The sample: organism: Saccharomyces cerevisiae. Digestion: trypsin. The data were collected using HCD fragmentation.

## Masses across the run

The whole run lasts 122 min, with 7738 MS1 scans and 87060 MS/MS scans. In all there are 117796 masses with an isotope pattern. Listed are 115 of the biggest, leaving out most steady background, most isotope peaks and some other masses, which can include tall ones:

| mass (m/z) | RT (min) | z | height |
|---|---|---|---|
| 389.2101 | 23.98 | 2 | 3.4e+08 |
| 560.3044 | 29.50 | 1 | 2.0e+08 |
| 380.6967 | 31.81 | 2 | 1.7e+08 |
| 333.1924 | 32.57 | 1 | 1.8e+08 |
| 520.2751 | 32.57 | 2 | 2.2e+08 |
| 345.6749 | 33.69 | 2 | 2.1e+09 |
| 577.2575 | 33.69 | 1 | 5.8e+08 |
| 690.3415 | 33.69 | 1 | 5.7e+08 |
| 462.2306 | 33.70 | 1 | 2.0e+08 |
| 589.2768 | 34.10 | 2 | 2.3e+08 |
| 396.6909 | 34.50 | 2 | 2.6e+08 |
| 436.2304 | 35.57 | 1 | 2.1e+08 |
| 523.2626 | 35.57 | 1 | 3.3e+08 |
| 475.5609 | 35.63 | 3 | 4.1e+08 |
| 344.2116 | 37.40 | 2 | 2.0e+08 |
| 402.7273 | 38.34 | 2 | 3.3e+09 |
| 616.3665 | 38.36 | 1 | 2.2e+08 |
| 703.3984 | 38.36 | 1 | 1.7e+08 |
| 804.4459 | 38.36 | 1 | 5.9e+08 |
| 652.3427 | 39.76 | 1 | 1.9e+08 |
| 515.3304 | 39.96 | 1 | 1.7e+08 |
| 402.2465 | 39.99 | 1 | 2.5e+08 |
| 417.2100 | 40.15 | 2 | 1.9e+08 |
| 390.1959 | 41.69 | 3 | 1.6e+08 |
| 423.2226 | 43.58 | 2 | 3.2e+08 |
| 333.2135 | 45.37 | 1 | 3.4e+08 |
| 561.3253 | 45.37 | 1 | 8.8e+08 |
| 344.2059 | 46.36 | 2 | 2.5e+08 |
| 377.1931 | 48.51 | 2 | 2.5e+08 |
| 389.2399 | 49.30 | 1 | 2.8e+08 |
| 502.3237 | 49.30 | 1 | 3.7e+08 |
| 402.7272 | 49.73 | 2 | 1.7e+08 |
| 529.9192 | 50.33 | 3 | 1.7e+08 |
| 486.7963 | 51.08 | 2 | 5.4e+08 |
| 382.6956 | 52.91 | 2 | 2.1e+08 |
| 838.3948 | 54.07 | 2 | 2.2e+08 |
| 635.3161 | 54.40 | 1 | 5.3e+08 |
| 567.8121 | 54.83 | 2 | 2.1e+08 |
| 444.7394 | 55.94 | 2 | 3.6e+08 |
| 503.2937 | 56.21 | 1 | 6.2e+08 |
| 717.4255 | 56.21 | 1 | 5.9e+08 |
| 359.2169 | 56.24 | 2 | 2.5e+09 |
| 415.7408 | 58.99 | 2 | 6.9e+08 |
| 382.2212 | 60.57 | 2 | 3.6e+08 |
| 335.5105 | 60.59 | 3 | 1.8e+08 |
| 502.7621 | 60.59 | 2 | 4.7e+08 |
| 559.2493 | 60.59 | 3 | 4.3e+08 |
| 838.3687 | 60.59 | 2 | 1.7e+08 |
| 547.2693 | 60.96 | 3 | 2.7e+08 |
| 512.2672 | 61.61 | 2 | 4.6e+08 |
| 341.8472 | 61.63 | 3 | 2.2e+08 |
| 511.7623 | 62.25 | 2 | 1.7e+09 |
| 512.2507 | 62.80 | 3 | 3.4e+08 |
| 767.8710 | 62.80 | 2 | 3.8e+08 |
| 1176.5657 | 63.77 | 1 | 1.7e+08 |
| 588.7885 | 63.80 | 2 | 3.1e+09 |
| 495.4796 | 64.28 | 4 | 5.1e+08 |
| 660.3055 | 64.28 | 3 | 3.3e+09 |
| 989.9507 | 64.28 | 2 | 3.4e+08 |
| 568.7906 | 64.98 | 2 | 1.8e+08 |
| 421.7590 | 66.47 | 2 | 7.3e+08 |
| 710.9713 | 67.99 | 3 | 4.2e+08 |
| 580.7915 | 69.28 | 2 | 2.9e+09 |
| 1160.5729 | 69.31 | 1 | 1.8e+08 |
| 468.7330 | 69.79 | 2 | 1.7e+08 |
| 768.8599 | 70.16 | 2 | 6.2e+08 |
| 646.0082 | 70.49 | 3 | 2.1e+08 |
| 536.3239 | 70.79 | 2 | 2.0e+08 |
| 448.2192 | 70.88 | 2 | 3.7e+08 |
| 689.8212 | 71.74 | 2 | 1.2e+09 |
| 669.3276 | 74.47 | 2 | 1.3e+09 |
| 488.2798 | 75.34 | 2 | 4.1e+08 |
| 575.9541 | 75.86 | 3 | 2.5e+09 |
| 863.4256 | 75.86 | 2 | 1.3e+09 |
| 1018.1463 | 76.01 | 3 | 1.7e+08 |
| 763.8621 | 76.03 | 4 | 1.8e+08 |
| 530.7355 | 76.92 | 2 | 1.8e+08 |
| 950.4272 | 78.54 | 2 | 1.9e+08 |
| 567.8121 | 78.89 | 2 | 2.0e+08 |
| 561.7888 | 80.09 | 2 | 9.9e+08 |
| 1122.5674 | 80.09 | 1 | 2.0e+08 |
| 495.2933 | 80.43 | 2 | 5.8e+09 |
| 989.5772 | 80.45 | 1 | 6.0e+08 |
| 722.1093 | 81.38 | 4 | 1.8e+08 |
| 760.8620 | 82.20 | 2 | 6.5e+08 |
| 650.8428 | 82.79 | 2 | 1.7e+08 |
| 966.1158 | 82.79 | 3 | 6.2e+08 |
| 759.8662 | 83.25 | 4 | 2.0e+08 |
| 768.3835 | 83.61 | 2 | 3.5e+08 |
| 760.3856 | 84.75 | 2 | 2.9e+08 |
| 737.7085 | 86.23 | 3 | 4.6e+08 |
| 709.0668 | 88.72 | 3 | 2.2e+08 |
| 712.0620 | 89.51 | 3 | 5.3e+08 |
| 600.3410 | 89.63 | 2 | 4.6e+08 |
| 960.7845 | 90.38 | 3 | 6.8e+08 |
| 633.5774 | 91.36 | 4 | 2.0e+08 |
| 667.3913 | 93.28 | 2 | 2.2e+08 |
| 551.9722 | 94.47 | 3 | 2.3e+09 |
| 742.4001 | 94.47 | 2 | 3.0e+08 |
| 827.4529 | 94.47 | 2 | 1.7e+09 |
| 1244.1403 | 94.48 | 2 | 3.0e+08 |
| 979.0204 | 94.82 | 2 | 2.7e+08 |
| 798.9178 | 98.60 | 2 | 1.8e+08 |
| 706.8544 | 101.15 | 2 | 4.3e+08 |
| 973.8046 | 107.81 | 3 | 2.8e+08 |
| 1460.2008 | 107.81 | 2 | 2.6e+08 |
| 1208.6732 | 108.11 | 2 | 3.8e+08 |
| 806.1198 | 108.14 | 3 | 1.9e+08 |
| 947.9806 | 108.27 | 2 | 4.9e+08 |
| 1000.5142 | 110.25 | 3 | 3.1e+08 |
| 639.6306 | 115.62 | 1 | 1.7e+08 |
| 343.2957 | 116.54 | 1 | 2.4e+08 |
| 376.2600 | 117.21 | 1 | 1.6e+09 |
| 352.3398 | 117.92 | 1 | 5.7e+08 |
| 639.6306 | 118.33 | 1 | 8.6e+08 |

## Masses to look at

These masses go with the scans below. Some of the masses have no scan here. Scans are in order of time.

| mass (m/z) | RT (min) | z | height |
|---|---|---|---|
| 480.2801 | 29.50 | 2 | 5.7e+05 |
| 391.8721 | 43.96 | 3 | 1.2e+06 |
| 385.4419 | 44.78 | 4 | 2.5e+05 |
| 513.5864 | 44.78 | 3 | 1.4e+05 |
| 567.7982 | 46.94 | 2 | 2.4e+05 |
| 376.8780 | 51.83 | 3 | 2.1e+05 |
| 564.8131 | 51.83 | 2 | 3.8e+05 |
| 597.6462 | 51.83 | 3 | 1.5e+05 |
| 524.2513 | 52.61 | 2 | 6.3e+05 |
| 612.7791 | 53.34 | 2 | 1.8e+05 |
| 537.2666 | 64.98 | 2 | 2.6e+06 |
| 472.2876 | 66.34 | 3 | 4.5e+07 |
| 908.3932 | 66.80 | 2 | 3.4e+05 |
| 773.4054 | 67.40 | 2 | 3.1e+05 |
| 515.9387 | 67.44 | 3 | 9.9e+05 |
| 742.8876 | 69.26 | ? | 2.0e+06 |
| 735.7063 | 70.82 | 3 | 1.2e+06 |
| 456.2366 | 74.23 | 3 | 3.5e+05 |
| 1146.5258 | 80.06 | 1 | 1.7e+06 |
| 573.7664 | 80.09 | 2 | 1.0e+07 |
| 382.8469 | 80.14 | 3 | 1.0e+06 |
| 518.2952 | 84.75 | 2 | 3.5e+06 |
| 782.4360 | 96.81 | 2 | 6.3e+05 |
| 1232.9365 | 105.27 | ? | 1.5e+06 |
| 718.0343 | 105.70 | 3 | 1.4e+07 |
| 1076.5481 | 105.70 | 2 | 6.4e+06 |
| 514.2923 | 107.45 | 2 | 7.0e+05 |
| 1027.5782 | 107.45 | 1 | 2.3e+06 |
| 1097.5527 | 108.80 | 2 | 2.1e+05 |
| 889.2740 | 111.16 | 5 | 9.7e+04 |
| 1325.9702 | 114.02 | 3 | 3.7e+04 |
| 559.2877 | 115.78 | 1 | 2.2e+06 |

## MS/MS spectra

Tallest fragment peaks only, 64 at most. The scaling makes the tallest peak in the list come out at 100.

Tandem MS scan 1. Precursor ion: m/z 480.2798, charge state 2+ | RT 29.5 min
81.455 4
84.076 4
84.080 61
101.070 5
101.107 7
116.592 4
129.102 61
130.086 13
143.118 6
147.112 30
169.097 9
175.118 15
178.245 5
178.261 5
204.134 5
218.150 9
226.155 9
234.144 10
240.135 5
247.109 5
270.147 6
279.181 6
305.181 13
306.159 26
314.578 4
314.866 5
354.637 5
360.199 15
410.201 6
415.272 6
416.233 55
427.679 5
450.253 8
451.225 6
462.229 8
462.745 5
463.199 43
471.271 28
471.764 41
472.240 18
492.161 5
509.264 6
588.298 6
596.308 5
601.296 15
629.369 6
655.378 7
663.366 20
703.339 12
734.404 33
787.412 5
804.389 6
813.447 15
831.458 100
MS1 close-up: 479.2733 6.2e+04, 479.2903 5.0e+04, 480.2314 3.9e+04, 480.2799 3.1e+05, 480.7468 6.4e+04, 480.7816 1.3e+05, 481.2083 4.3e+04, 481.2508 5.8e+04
Assignments: y1 +K 147.112, y2 +A 218.150, y3 +S 305.181, y7 663.366, y8 +A 734.404, y9 +P 831.458, y9++ 416.233, b2 +KP 226.155, b7 655.378, b9 +SA 813.447, y1-H2O 129.102, y1-NH3 130.086, b3-H2O 279.181, b6-NH3++ 270.147, a1 101.107, precursor-H2O++ 471.271, precursor-NH3++ 471.764, internal PA 169.097, immonium K-NH3 84.080
Assignment: KPASATVSAK (prob. 99%)

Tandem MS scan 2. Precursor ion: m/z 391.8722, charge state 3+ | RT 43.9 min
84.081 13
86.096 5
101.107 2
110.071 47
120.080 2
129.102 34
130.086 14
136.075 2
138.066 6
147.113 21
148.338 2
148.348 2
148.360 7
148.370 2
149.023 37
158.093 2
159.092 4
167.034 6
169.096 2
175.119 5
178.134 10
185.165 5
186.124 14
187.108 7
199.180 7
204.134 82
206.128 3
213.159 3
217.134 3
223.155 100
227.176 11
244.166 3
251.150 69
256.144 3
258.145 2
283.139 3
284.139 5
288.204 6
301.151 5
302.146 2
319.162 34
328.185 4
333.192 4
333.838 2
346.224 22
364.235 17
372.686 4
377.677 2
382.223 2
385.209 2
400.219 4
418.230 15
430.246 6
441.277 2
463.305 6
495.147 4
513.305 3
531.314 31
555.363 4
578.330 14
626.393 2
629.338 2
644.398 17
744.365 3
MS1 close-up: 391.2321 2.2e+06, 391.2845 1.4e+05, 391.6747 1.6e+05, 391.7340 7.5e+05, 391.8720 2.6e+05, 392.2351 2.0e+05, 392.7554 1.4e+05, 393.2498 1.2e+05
Assignments: y1 +K 147.113, y2 +W 333.192, y3 +P 430.246, b5 629.338, b6 +D 744.365, b6++ 372.686, y1-H2O 129.102, y1-NH3 130.086, immonium K-NH3 84.081, immonium K 101.107, immonium W 159.092
Assignment: RKTENDPWK (prob. 90%)
Probably mixed in: HIIVDGK/2 at m/z 391.23, with y2 204.134, b2 251.150, y3 319.162, b3 364.235, y4 418.230, b4 463.305, y5 531.314, b5 578.330, y6 644.398

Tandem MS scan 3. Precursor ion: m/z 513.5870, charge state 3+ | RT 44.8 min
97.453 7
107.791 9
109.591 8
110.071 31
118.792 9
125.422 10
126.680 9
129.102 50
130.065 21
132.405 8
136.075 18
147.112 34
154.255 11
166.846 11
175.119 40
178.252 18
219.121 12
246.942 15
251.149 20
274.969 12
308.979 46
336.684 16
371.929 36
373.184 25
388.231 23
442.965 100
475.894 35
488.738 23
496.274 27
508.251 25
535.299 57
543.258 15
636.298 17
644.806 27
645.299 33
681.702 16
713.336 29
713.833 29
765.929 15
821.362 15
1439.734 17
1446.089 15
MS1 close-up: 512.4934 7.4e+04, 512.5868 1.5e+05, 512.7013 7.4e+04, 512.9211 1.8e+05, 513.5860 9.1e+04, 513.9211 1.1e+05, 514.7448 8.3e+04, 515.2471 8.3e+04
Assignments: y1 +R 175.119, y3 +VN 388.231, y4 +F 535.299, y5++ +H 336.684, y10++ 644.806, y11++ +H 713.336, y11+++ 475.894, b2 +LH 251.149, y10-NH3++ 636.298, immonium H 110.071, y11++ M+1 713.833
Assignment: LHDREESHFVNR (prob. 99%)

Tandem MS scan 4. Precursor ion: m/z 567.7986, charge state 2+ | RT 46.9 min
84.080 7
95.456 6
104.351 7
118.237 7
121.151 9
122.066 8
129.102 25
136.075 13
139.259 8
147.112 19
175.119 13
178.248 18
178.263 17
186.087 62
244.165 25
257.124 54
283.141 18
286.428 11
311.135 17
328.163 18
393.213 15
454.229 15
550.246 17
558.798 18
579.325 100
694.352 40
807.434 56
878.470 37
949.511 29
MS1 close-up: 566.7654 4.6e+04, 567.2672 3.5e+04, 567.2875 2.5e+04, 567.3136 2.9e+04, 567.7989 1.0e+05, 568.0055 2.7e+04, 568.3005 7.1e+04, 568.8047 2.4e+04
Assignments: y1 +K 147.112, y2 +P 244.165, y5 +PTH 579.325, y6 +D 694.352, y7 +L 807.434, y8 +A 878.470, y9 +A 949.511, b2 +AN 186.087, b3 +A 257.124, b4 +A 328.163, y1-H2O 129.102, b4-NH3 311.135, precursor-H2O++ 558.798, immonium K-NH3 84.080
Assignment: ANAALDPTHPK (prob. 99%)

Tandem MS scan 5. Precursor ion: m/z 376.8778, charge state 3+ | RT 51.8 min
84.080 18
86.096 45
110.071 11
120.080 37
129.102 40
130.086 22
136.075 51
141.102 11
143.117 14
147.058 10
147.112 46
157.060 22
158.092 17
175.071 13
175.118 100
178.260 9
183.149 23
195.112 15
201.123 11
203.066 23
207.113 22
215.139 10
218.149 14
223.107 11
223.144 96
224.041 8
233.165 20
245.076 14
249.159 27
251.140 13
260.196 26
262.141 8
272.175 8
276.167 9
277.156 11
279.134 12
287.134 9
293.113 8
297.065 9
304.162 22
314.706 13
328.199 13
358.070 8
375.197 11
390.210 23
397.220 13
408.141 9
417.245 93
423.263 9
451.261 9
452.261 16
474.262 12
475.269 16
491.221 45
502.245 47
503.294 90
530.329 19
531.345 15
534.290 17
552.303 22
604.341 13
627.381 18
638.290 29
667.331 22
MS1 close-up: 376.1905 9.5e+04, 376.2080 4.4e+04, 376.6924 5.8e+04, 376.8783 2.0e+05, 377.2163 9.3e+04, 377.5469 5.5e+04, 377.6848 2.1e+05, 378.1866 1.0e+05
Assignments: y1 +R 175.118, y2 +E 304.162, y3 +I 417.245, y4 +I 530.329, y5 +P 627.381, b3 +KAQ 328.199, b4 +C[+71.0371] 502.245, y1-NH3 158.092, y2-NH3 287.134, immonium K-NH3 84.080, immonium L/I 86.096
Assignment: KAQC[+71.0371]PIIER (prob. 90%)

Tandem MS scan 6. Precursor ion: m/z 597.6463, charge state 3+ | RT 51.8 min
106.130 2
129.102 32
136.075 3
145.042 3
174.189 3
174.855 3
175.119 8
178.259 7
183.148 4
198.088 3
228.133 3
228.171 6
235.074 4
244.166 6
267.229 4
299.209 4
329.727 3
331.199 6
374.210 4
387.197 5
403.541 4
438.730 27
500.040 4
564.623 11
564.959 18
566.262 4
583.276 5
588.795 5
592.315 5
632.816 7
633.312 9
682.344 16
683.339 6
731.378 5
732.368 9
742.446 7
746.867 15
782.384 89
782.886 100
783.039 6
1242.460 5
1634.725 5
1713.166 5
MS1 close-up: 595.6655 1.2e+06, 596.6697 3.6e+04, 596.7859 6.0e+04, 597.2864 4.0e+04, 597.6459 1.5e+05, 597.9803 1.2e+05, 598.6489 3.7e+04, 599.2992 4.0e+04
Assignments: y1 +R 175.119, y6++ 374.210, y7++ +E 438.730, y10++ +SSD 583.276, y11++ +V 632.816, y12++ +V 682.344, y13++ +E 746.867, y14++ +A 782.384, y15+++ +K 564.623, b2 +VK 228.171, b3 +A 299.209, y15+++ M+1 564.959, y11++ M+1 633.312, y14++ M+1 782.886
Assignment: VKAEVVSSDERESSLR (prob. 99%)

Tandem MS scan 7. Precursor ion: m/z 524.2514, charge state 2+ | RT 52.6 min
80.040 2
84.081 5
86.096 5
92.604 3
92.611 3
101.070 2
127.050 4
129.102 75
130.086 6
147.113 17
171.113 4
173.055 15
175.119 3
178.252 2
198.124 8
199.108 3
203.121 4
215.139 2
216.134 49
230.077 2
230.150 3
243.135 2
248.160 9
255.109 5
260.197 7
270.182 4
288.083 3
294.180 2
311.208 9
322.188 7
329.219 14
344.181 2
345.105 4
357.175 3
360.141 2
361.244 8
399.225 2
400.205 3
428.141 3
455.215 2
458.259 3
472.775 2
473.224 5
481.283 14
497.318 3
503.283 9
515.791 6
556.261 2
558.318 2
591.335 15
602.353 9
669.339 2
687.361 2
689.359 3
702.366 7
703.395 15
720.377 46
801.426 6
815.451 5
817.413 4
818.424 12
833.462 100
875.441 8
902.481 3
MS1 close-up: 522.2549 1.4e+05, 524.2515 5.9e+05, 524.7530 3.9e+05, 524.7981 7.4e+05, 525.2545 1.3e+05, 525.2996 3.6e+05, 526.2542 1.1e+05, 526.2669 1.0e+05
Assignments: y1 +K 147.113, y2 +I 260.197, y4 +NE 503.283, y5 +V 602.353, y6 +T 703.395, y7 +D 818.424, y8 +G 875.441, b2 +GN[+0.9840] 173.055, b3 +G 230.077, b4 +D 345.105, y1-H2O 129.102, y1-NH3 130.086, b5-H2O 428.141, immonium K-NH3 84.081, immonium L/I 86.096
Assignment: GN[+0.9840]GDTVNEIK (prob. 99%)

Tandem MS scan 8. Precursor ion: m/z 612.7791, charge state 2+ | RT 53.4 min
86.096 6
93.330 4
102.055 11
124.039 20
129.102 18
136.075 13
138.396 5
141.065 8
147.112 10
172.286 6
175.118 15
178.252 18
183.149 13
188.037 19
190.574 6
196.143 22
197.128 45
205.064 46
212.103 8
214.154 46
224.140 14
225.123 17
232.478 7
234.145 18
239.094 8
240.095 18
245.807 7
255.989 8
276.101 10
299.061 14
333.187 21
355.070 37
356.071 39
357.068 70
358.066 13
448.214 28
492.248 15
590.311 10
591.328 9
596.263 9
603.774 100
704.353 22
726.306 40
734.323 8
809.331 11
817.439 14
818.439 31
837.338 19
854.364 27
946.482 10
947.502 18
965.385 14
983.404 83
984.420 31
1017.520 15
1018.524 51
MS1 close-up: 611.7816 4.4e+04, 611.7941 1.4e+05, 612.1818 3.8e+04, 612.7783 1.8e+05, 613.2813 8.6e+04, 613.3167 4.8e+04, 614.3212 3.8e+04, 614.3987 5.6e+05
Assignments: y1 +R 175.118, y3 +SA 333.187, y4 +D 448.214, y6 +DY 726.306, y7 +Q 854.364, y8 +E 983.404, y7-NH3 837.338, b2-H2O 224.140, b2-NH3 225.123, b5-H2O 596.263, a2 214.154, precursor-H2O++ 603.774, immonium L/I 86.096, immonium E 102.055, immonium Y 136.075
Assignment: QIEQDYDSAR (prob. 99%)

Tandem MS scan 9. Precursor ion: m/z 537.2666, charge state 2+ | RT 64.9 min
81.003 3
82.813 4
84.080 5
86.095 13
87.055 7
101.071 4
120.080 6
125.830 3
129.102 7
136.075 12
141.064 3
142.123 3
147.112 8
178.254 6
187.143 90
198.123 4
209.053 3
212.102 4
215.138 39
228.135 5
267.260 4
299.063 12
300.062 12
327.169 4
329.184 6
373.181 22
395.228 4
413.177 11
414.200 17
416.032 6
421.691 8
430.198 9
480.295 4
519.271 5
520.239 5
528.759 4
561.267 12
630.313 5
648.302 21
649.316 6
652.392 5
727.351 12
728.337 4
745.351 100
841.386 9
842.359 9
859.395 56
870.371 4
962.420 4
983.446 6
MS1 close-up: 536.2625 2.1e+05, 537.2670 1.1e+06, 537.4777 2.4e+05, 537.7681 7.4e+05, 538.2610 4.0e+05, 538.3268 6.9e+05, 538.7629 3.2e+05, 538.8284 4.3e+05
Assignments: -
Assignment: unassigned

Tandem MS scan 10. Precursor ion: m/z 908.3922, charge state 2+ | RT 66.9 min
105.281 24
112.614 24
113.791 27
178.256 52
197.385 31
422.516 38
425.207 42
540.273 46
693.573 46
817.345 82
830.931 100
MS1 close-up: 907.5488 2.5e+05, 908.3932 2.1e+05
Assignments: y3 +YSR 425.207, y6 +NYD 817.345
Assignment: VDLNNEDAQNYDYSR (prob. 60%)

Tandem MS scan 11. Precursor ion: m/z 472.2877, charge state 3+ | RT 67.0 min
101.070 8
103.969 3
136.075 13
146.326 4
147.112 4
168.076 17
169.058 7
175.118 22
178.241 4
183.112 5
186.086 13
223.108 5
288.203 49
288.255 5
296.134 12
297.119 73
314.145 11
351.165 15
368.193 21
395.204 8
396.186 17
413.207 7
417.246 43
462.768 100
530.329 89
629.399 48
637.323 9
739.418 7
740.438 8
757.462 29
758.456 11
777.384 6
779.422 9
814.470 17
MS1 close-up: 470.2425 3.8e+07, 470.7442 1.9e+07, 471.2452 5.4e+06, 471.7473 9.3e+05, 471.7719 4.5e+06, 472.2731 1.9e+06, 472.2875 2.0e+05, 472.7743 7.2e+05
Assignments: -
Assignment: not identified

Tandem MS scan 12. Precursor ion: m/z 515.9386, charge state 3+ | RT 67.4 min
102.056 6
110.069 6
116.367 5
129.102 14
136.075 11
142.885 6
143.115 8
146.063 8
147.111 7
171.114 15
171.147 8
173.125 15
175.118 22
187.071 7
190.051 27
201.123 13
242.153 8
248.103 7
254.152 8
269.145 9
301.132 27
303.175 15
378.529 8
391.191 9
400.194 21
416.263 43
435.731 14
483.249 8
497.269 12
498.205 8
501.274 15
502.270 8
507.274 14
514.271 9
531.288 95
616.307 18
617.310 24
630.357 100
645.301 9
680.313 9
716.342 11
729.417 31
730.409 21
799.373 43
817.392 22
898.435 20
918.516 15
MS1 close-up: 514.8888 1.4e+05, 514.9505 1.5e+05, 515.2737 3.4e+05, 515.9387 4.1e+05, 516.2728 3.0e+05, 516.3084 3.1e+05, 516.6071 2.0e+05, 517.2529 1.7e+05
Assignments: y1 +R 175.118, y2 +Q 303.175, y3 +L 416.263, y4 +D 531.288, y5 +V 630.357, y6 +V 729.417, b2 +YH 301.132, b6 645.301, b7 +A 716.342, b8 +T 817.392, y4-NH3 514.271, b8-H2O 799.373, b8-H2O++ 400.194, b9-H2O 898.435, a6 617.310, internal TV 201.123, immonium H 110.069, immonium Y 136.075
Assignment: YHTVGSATVVDLQR (prob. 99%)

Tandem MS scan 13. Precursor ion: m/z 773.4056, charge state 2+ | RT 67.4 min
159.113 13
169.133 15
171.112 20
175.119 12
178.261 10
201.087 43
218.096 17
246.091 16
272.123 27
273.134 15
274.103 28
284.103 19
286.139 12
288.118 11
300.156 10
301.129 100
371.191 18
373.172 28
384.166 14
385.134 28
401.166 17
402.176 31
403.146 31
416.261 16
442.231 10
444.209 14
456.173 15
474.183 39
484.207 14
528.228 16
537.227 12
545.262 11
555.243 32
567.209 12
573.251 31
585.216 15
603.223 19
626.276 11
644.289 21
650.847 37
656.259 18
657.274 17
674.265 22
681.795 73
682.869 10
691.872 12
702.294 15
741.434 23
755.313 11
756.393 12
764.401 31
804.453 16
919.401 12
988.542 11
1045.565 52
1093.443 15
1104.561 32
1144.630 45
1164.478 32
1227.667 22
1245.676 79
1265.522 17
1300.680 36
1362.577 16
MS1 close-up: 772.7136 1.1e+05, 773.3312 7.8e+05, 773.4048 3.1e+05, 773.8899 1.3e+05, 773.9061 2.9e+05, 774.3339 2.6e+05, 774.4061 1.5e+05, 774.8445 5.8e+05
Same neutral mass as scan 12, in a different charge state and at about the same time. The peaks in common include scan 12's b2, y1 and y3.
Assignments: y1 +R 175.119, y3 +LQ 416.261, y9 988.542, y10 +G 1045.565, y11 +V 1144.630, y12 +T 1245.676, y13++ +H 691.872, b2 +YH 301.129, b3 +T 402.176, y12-H2O 1227.667, y13-H2O++ 682.869, b3-H2O 384.166, a2 273.134, precursor-H2O++ 764.401
Assignment: YHTVGSATVVDLQR (prob. 99%)

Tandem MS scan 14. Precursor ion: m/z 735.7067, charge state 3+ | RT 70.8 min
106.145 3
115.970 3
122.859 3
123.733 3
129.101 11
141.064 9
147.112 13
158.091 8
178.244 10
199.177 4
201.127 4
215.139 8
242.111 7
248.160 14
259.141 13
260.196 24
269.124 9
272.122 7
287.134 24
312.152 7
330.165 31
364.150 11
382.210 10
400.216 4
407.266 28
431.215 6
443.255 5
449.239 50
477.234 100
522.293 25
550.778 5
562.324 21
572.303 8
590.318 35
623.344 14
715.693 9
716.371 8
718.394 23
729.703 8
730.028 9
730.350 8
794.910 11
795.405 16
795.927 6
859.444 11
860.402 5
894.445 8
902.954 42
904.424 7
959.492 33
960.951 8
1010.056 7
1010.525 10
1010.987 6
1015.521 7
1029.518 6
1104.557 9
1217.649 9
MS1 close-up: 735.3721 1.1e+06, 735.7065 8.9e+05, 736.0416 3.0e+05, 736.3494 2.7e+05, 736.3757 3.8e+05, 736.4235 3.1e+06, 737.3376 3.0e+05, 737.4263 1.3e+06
Assignments: y1 +K 147.112, y16++ 902.954, y17++ +L 959.492, b3 +TGQ 287.134, b4 +L 400.216, b15++ 795.405, b19++ 1029.518, y2-NH3 201.127, y16-NH3++ 894.445, b2-H2O 141.064, b3-H2O 269.124, b4-H2O 382.210, a3 259.141, precursor-NH3+++ 729.703, internal GDV 272.122
Assignment: TGQLGDVM[+15.9949]KESSRLAYSFAK selected as M+1 (prob. 60%)

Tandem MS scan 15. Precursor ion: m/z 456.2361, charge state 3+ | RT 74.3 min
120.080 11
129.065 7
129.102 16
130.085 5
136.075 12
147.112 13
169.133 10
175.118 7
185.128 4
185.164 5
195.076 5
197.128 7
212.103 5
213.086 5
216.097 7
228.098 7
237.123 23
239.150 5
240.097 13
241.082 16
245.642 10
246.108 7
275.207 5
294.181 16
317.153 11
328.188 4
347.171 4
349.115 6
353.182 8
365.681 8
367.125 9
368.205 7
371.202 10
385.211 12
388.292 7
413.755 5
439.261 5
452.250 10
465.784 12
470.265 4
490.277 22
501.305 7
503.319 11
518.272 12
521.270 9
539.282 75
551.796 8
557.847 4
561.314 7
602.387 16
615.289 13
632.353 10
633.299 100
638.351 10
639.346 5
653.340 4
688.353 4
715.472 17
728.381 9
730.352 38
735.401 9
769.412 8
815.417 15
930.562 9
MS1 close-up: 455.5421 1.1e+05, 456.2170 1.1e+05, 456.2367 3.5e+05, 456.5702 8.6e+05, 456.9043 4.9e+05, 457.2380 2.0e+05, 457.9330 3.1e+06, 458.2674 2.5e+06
Assignments: y1 +R 175.118, y5 632.353, y6 +H 769.412, y6++ 385.211, y8++ +GI 470.265, y9++ +Y 551.796, a2 237.123, immonium Y 136.075
Assignment: TYYGIHC[+71.0371]LAVR (prob. 90%)

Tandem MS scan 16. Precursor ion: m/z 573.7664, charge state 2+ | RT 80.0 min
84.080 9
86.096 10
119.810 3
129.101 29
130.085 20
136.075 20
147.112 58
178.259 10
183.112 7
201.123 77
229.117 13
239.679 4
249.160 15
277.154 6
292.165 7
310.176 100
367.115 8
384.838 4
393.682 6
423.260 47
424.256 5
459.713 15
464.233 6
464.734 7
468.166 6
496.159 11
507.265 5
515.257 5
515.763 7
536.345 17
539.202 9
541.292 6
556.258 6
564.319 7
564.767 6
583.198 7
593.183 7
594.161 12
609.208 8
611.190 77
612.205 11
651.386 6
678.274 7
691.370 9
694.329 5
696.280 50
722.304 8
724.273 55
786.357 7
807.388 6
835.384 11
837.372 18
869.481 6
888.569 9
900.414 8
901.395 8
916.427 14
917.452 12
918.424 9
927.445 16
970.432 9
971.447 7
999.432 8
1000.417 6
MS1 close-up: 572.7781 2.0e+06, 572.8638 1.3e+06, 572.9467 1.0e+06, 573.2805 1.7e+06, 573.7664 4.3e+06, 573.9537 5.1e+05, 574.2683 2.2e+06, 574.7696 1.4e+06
Assignments: y1 +K 147.112, y2 +Y 310.176, y3 +L 423.260, y4 +I 536.345, y7 +NE[+23.9581]D 918.424, y7++ 459.713, b2 +DI 229.117, b4 +NE[+23.9581] 496.159, b5 +D 611.190, b6 +I 724.273, b7 +L 837.372, b8 +Y 1000.417, y1-H2O 129.101, y1-NH3 130.085, y2-H2O 292.165, y6-H2O 786.357, y6-H2O++ 393.682, y7-H2O 900.414, y7-NH3 901.395, b5-H2O 593.183, b5-NH3 594.161, a2 201.123, a4 468.166, a5 583.198, a6 696.280, precursor-H2O++ 564.767, internal LY-CO 249.160, internal LY 277.154, immonium K-NH3 84.080, immonium L/I 86.096, immonium Y 136.075
Assignment: DINEDILYK plus an aluminium ion in place of three protons (+23.958 Da), site not determined (prob. 90%)

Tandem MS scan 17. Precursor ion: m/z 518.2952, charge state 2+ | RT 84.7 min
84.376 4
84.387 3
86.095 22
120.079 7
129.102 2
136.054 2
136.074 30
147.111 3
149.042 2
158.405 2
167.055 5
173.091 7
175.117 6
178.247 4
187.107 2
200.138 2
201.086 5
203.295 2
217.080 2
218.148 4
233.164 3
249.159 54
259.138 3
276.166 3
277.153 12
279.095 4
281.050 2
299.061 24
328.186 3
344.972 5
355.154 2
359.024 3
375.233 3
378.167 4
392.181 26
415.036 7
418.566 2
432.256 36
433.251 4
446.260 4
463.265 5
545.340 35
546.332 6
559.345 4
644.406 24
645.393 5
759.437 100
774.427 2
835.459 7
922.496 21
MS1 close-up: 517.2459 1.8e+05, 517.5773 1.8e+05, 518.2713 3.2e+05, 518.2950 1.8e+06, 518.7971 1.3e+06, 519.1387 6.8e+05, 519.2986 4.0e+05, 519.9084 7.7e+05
Assignments: y1 +R 175.117, y2 +T 276.166, y3 +V 375.233, y4 +G 432.256, y5 +L 545.340, y6 +V 644.406, y7 +D 759.437, y8 +Y 922.496, b2 +LY 277.153, b3 +D 392.181, y2-NH3 259.138, a2 249.159, internal YD 279.095, internal DVL 328.186, internal YDV 378.167, immonium L/I 86.095, immonium Y 136.074
Assignment: LYDVLGVTR (prob. 99%)

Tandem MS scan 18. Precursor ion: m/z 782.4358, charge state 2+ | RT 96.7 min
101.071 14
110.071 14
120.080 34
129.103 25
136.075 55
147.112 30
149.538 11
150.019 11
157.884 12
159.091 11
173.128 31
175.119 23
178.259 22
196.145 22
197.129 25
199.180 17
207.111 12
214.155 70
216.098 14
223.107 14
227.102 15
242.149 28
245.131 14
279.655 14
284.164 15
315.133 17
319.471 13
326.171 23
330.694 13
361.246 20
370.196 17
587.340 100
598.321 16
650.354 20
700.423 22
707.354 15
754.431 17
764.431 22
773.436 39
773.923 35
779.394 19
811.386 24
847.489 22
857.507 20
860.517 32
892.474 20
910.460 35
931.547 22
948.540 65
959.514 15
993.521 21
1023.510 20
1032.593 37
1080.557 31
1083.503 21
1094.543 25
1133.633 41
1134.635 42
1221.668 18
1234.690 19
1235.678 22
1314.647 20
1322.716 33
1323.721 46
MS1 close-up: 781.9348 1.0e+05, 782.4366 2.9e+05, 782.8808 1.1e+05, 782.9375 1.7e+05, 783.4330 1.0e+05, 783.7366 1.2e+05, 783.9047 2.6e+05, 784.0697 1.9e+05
Assignments: y1 +K 147.112, y3 +LT 361.246, y5 +PE 587.340, y6 +L 700.423, y7 +F 847.489, y8 +T 948.540, y10 +SV 1134.635, y11 +S 1221.668, y12 +T 1322.716, b2 +QI 242.149, y1-H2O 129.103, b3-NH3 326.171, b6-H2O 598.321, b9-H2O 959.514, a1 101.071, a2 214.155, precursor-NH3++ 773.923, immonium F 120.080, y12 M+1 1323.721
Assignment: QITSSVTFLPELTK (prob. 99%)
Probably mixed in: YSSFSTIEFLQDK/2 at m/z 782.88, with y6 779.394, y7 892.474, y8 993.521, y9 1080.557, y11 1314.647

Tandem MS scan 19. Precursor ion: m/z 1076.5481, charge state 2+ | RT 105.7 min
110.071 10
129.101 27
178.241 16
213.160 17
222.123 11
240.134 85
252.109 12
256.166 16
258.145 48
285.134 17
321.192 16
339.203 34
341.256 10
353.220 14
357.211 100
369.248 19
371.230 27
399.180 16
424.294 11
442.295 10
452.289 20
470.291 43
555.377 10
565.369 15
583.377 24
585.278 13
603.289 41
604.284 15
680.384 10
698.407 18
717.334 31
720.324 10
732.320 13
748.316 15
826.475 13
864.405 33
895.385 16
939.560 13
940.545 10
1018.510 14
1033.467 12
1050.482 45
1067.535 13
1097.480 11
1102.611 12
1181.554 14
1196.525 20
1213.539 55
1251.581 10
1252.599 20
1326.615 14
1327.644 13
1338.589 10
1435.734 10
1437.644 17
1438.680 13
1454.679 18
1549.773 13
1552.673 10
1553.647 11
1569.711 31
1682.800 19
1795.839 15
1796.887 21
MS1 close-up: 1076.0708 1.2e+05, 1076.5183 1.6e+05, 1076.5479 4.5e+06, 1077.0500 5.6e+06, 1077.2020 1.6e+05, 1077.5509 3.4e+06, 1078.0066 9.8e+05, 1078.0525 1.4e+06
Assignments: y5 603.289, y6 +N 717.334, y7 +F 864.405, y8 +W 1050.482, y9 +Y 1213.539, y10 +I 1326.615, y11 +Q 1454.679, y12 +D 1569.711, y13 +L 1682.800, b2 +EK 258.145, b3 +V 357.211, b4 +L 470.291, b5 +L 583.377, b6 +D 698.407, b7 +Q 826.475, b8 +I 939.560, b9 +Y 1102.611, b11 +WF 1435.734, y5-H2O 585.278, y8-NH3 1033.467, y9-NH3 1196.525, y11-NH3 1437.644, y12-NH3 1552.673, b2-H2O 240.134, b3-H2O 339.203, b4-H2O 452.289, b5-H2O 565.369, precursor-H2O++ 1067.535, internal VL 213.160, internal NH 252.109, internal HF 285.134, internal KVL 341.256, internal FNH 399.180, immonium H 110.071
Assignment: EKVLLDQIYWFNHFSNV (prob. 99%)

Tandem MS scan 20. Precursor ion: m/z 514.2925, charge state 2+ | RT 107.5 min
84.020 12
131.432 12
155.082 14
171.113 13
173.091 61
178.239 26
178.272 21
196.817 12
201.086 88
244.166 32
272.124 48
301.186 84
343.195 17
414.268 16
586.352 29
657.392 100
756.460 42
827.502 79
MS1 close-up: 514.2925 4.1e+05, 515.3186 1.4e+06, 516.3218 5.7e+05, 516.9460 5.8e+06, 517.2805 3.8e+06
Assignments: y2 +PK 244.166, y5 +KVD 586.352, y7 +LQ 827.502, b2 +AE 201.086, a2 173.091, internal KVD 343.195
Assignment: AELQKVDPK (prob. 90%)

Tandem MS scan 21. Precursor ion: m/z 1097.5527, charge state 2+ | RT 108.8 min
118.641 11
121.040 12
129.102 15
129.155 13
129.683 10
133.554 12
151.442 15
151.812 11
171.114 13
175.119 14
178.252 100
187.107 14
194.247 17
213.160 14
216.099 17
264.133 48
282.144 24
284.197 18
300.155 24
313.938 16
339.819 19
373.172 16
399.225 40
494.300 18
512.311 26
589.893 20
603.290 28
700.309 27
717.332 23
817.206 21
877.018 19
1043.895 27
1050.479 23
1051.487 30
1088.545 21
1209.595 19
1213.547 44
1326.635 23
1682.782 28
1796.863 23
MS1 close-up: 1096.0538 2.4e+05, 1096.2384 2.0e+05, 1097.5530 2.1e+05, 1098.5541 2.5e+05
Compared with scan 19, this peptide measures about 42.01 Da heavier. Recurring here: that scan's y5, y6, y8, y9, y10 and y13. Moved by the same mass: scan 19's b2 to 300.155, b3 to 399.225, b4 to 512.311.
Assignments: y5 603.290, y6 +N 717.332, y8 +WF 1050.479, y9 +Y 1213.547, y10 +I 1326.635, y13 +LDQ 1682.782, b2 +EK[+42.0106] 300.155, b3 +V 399.225, b4 +L 512.311, y6-NH3 700.309, b2-H2O 282.144, b4-H2O 494.300, precursor-H2O++ 1088.545
Assignment: EK[+42.0106]VLLDQIYWFNHFSNV (prob. 55%); else [+42.0106]-EKVLLDQIYWFNHFSNV (prob. 35%)

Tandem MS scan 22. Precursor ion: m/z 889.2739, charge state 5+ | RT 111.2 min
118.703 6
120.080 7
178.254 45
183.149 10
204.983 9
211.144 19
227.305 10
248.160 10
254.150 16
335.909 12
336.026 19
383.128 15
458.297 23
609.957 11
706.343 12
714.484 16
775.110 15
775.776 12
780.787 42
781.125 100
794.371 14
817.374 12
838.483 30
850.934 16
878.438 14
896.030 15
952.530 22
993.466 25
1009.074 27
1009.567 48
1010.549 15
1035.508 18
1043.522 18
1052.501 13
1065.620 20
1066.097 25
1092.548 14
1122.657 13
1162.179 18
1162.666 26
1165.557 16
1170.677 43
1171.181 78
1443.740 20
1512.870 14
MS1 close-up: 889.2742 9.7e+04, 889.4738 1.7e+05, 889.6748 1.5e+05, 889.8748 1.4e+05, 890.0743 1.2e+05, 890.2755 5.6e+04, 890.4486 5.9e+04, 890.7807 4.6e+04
Assignments: y2 +TK 248.160, y4 +PI 458.297, y6 +KK 714.484, y14++ 838.483, y17++ +NNL 1009.074, y18++ +L 1065.620, y20++ +PL 1170.677, y20+++ 780.787, y25+++ 952.530, b15++ 794.371, y20-NH3++ 1162.179, b3-H2O 254.150, b19-H2O++ 993.466, y20+++ M+1 781.125, y17++ M+1 1009.567, y20++ M+1 1171.181
Assignment: ASLTC[+71.0371]TSTTEAEIHAISESVPLLNNLSYLIQELDKKPITK (prob. 60%)

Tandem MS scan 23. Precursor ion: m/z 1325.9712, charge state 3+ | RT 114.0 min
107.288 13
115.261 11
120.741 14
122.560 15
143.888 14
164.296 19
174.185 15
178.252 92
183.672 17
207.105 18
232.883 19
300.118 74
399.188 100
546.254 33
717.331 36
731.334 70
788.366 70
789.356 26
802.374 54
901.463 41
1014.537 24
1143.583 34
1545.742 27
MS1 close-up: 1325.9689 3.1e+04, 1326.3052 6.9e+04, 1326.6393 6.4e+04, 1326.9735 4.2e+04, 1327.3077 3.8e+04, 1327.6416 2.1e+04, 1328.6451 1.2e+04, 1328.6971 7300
Assignments: y6 717.331, y7 +A 788.366, y8 +I 901.463, y9 +I 1014.537, y10 +E 1143.583, y14 1545.742, b3 +[+42.0106]-AEG 300.118, b4 +V 399.188, b5 +F 546.254, b7 +QG 731.334, b8 +A 802.374
Assignment: [+42.0106]-AEGVFQGAIGIDLGTTYSC[+71.0371]VATYESSVEIIANEQGNR (prob. 90%)

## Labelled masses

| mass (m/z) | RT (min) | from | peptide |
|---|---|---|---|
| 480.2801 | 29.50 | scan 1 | KPASATVSAK |
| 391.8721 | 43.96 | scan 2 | RKTENDPWK |
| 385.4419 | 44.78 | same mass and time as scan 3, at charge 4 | LHDREESHFVNR |
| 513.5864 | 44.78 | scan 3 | LHDREESHFVNR |
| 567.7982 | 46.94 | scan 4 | ANAALDPTHPK |
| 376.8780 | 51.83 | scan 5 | KAQC[+71.0371]PIIER |
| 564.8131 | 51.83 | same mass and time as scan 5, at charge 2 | KAQC[+71.0371]PIIER |
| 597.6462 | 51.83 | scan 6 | VKAEVVSSDERESSLR |
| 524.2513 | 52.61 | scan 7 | GN[+0.9840]GDTVNEIK |
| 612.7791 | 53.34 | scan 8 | QIEQDYDSAR |
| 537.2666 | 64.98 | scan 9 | unknown |
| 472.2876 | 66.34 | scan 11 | unknown |
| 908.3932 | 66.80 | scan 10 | VDLNNEDAQNYDYSR (uncertain) |
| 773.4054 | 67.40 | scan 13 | YHTVGSATVVDLQR |
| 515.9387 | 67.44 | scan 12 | YHTVGSATVVDLQR |
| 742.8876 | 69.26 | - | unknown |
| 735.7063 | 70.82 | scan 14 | TGQLGDVM[+15.9949]KESSRLAYSFAK selected as M+1 (uncertain) |
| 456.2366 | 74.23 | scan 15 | TYYGIHC[+71.0371]LAVR |
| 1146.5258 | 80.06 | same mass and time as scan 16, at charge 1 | DINEDILYK + an aluminium ion in place of three protons (+23.958 Da) (site open) |
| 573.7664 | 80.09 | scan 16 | DINEDILYK, carrying an aluminium ion in place of three protons (+23.958 Da) at an undetermined site |
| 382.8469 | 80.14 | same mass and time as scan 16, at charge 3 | DINEDILYK with an aluminium ion in place of three protons (+23.958 Da) (unlocalised) |
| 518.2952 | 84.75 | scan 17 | LYDVLGVTR |
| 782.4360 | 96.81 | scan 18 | QITSSVTFLPELTK |
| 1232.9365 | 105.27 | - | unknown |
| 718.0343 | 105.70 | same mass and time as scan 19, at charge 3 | EKVLLDQIYWFNHFSNV |
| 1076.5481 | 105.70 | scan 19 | EKVLLDQIYWFNHFSNV |
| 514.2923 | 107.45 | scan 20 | AELQKVDPK |
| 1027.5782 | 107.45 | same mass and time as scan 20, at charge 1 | AELQKVDPK |
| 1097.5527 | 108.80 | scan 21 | EK[+42.0106]VLLDQIYWFNHFSNV (site uncertain) |
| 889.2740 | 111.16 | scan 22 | ASLTC[+71.0371]TSTTEAEIHAISESVPLLNNLSYLIQELDKKPITK (uncertain) |
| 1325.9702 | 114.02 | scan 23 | [+42.0106]-AEGVFQGAIGIDLGTTYSC[+71.0371]VATYESSVEIIANEQGNR |
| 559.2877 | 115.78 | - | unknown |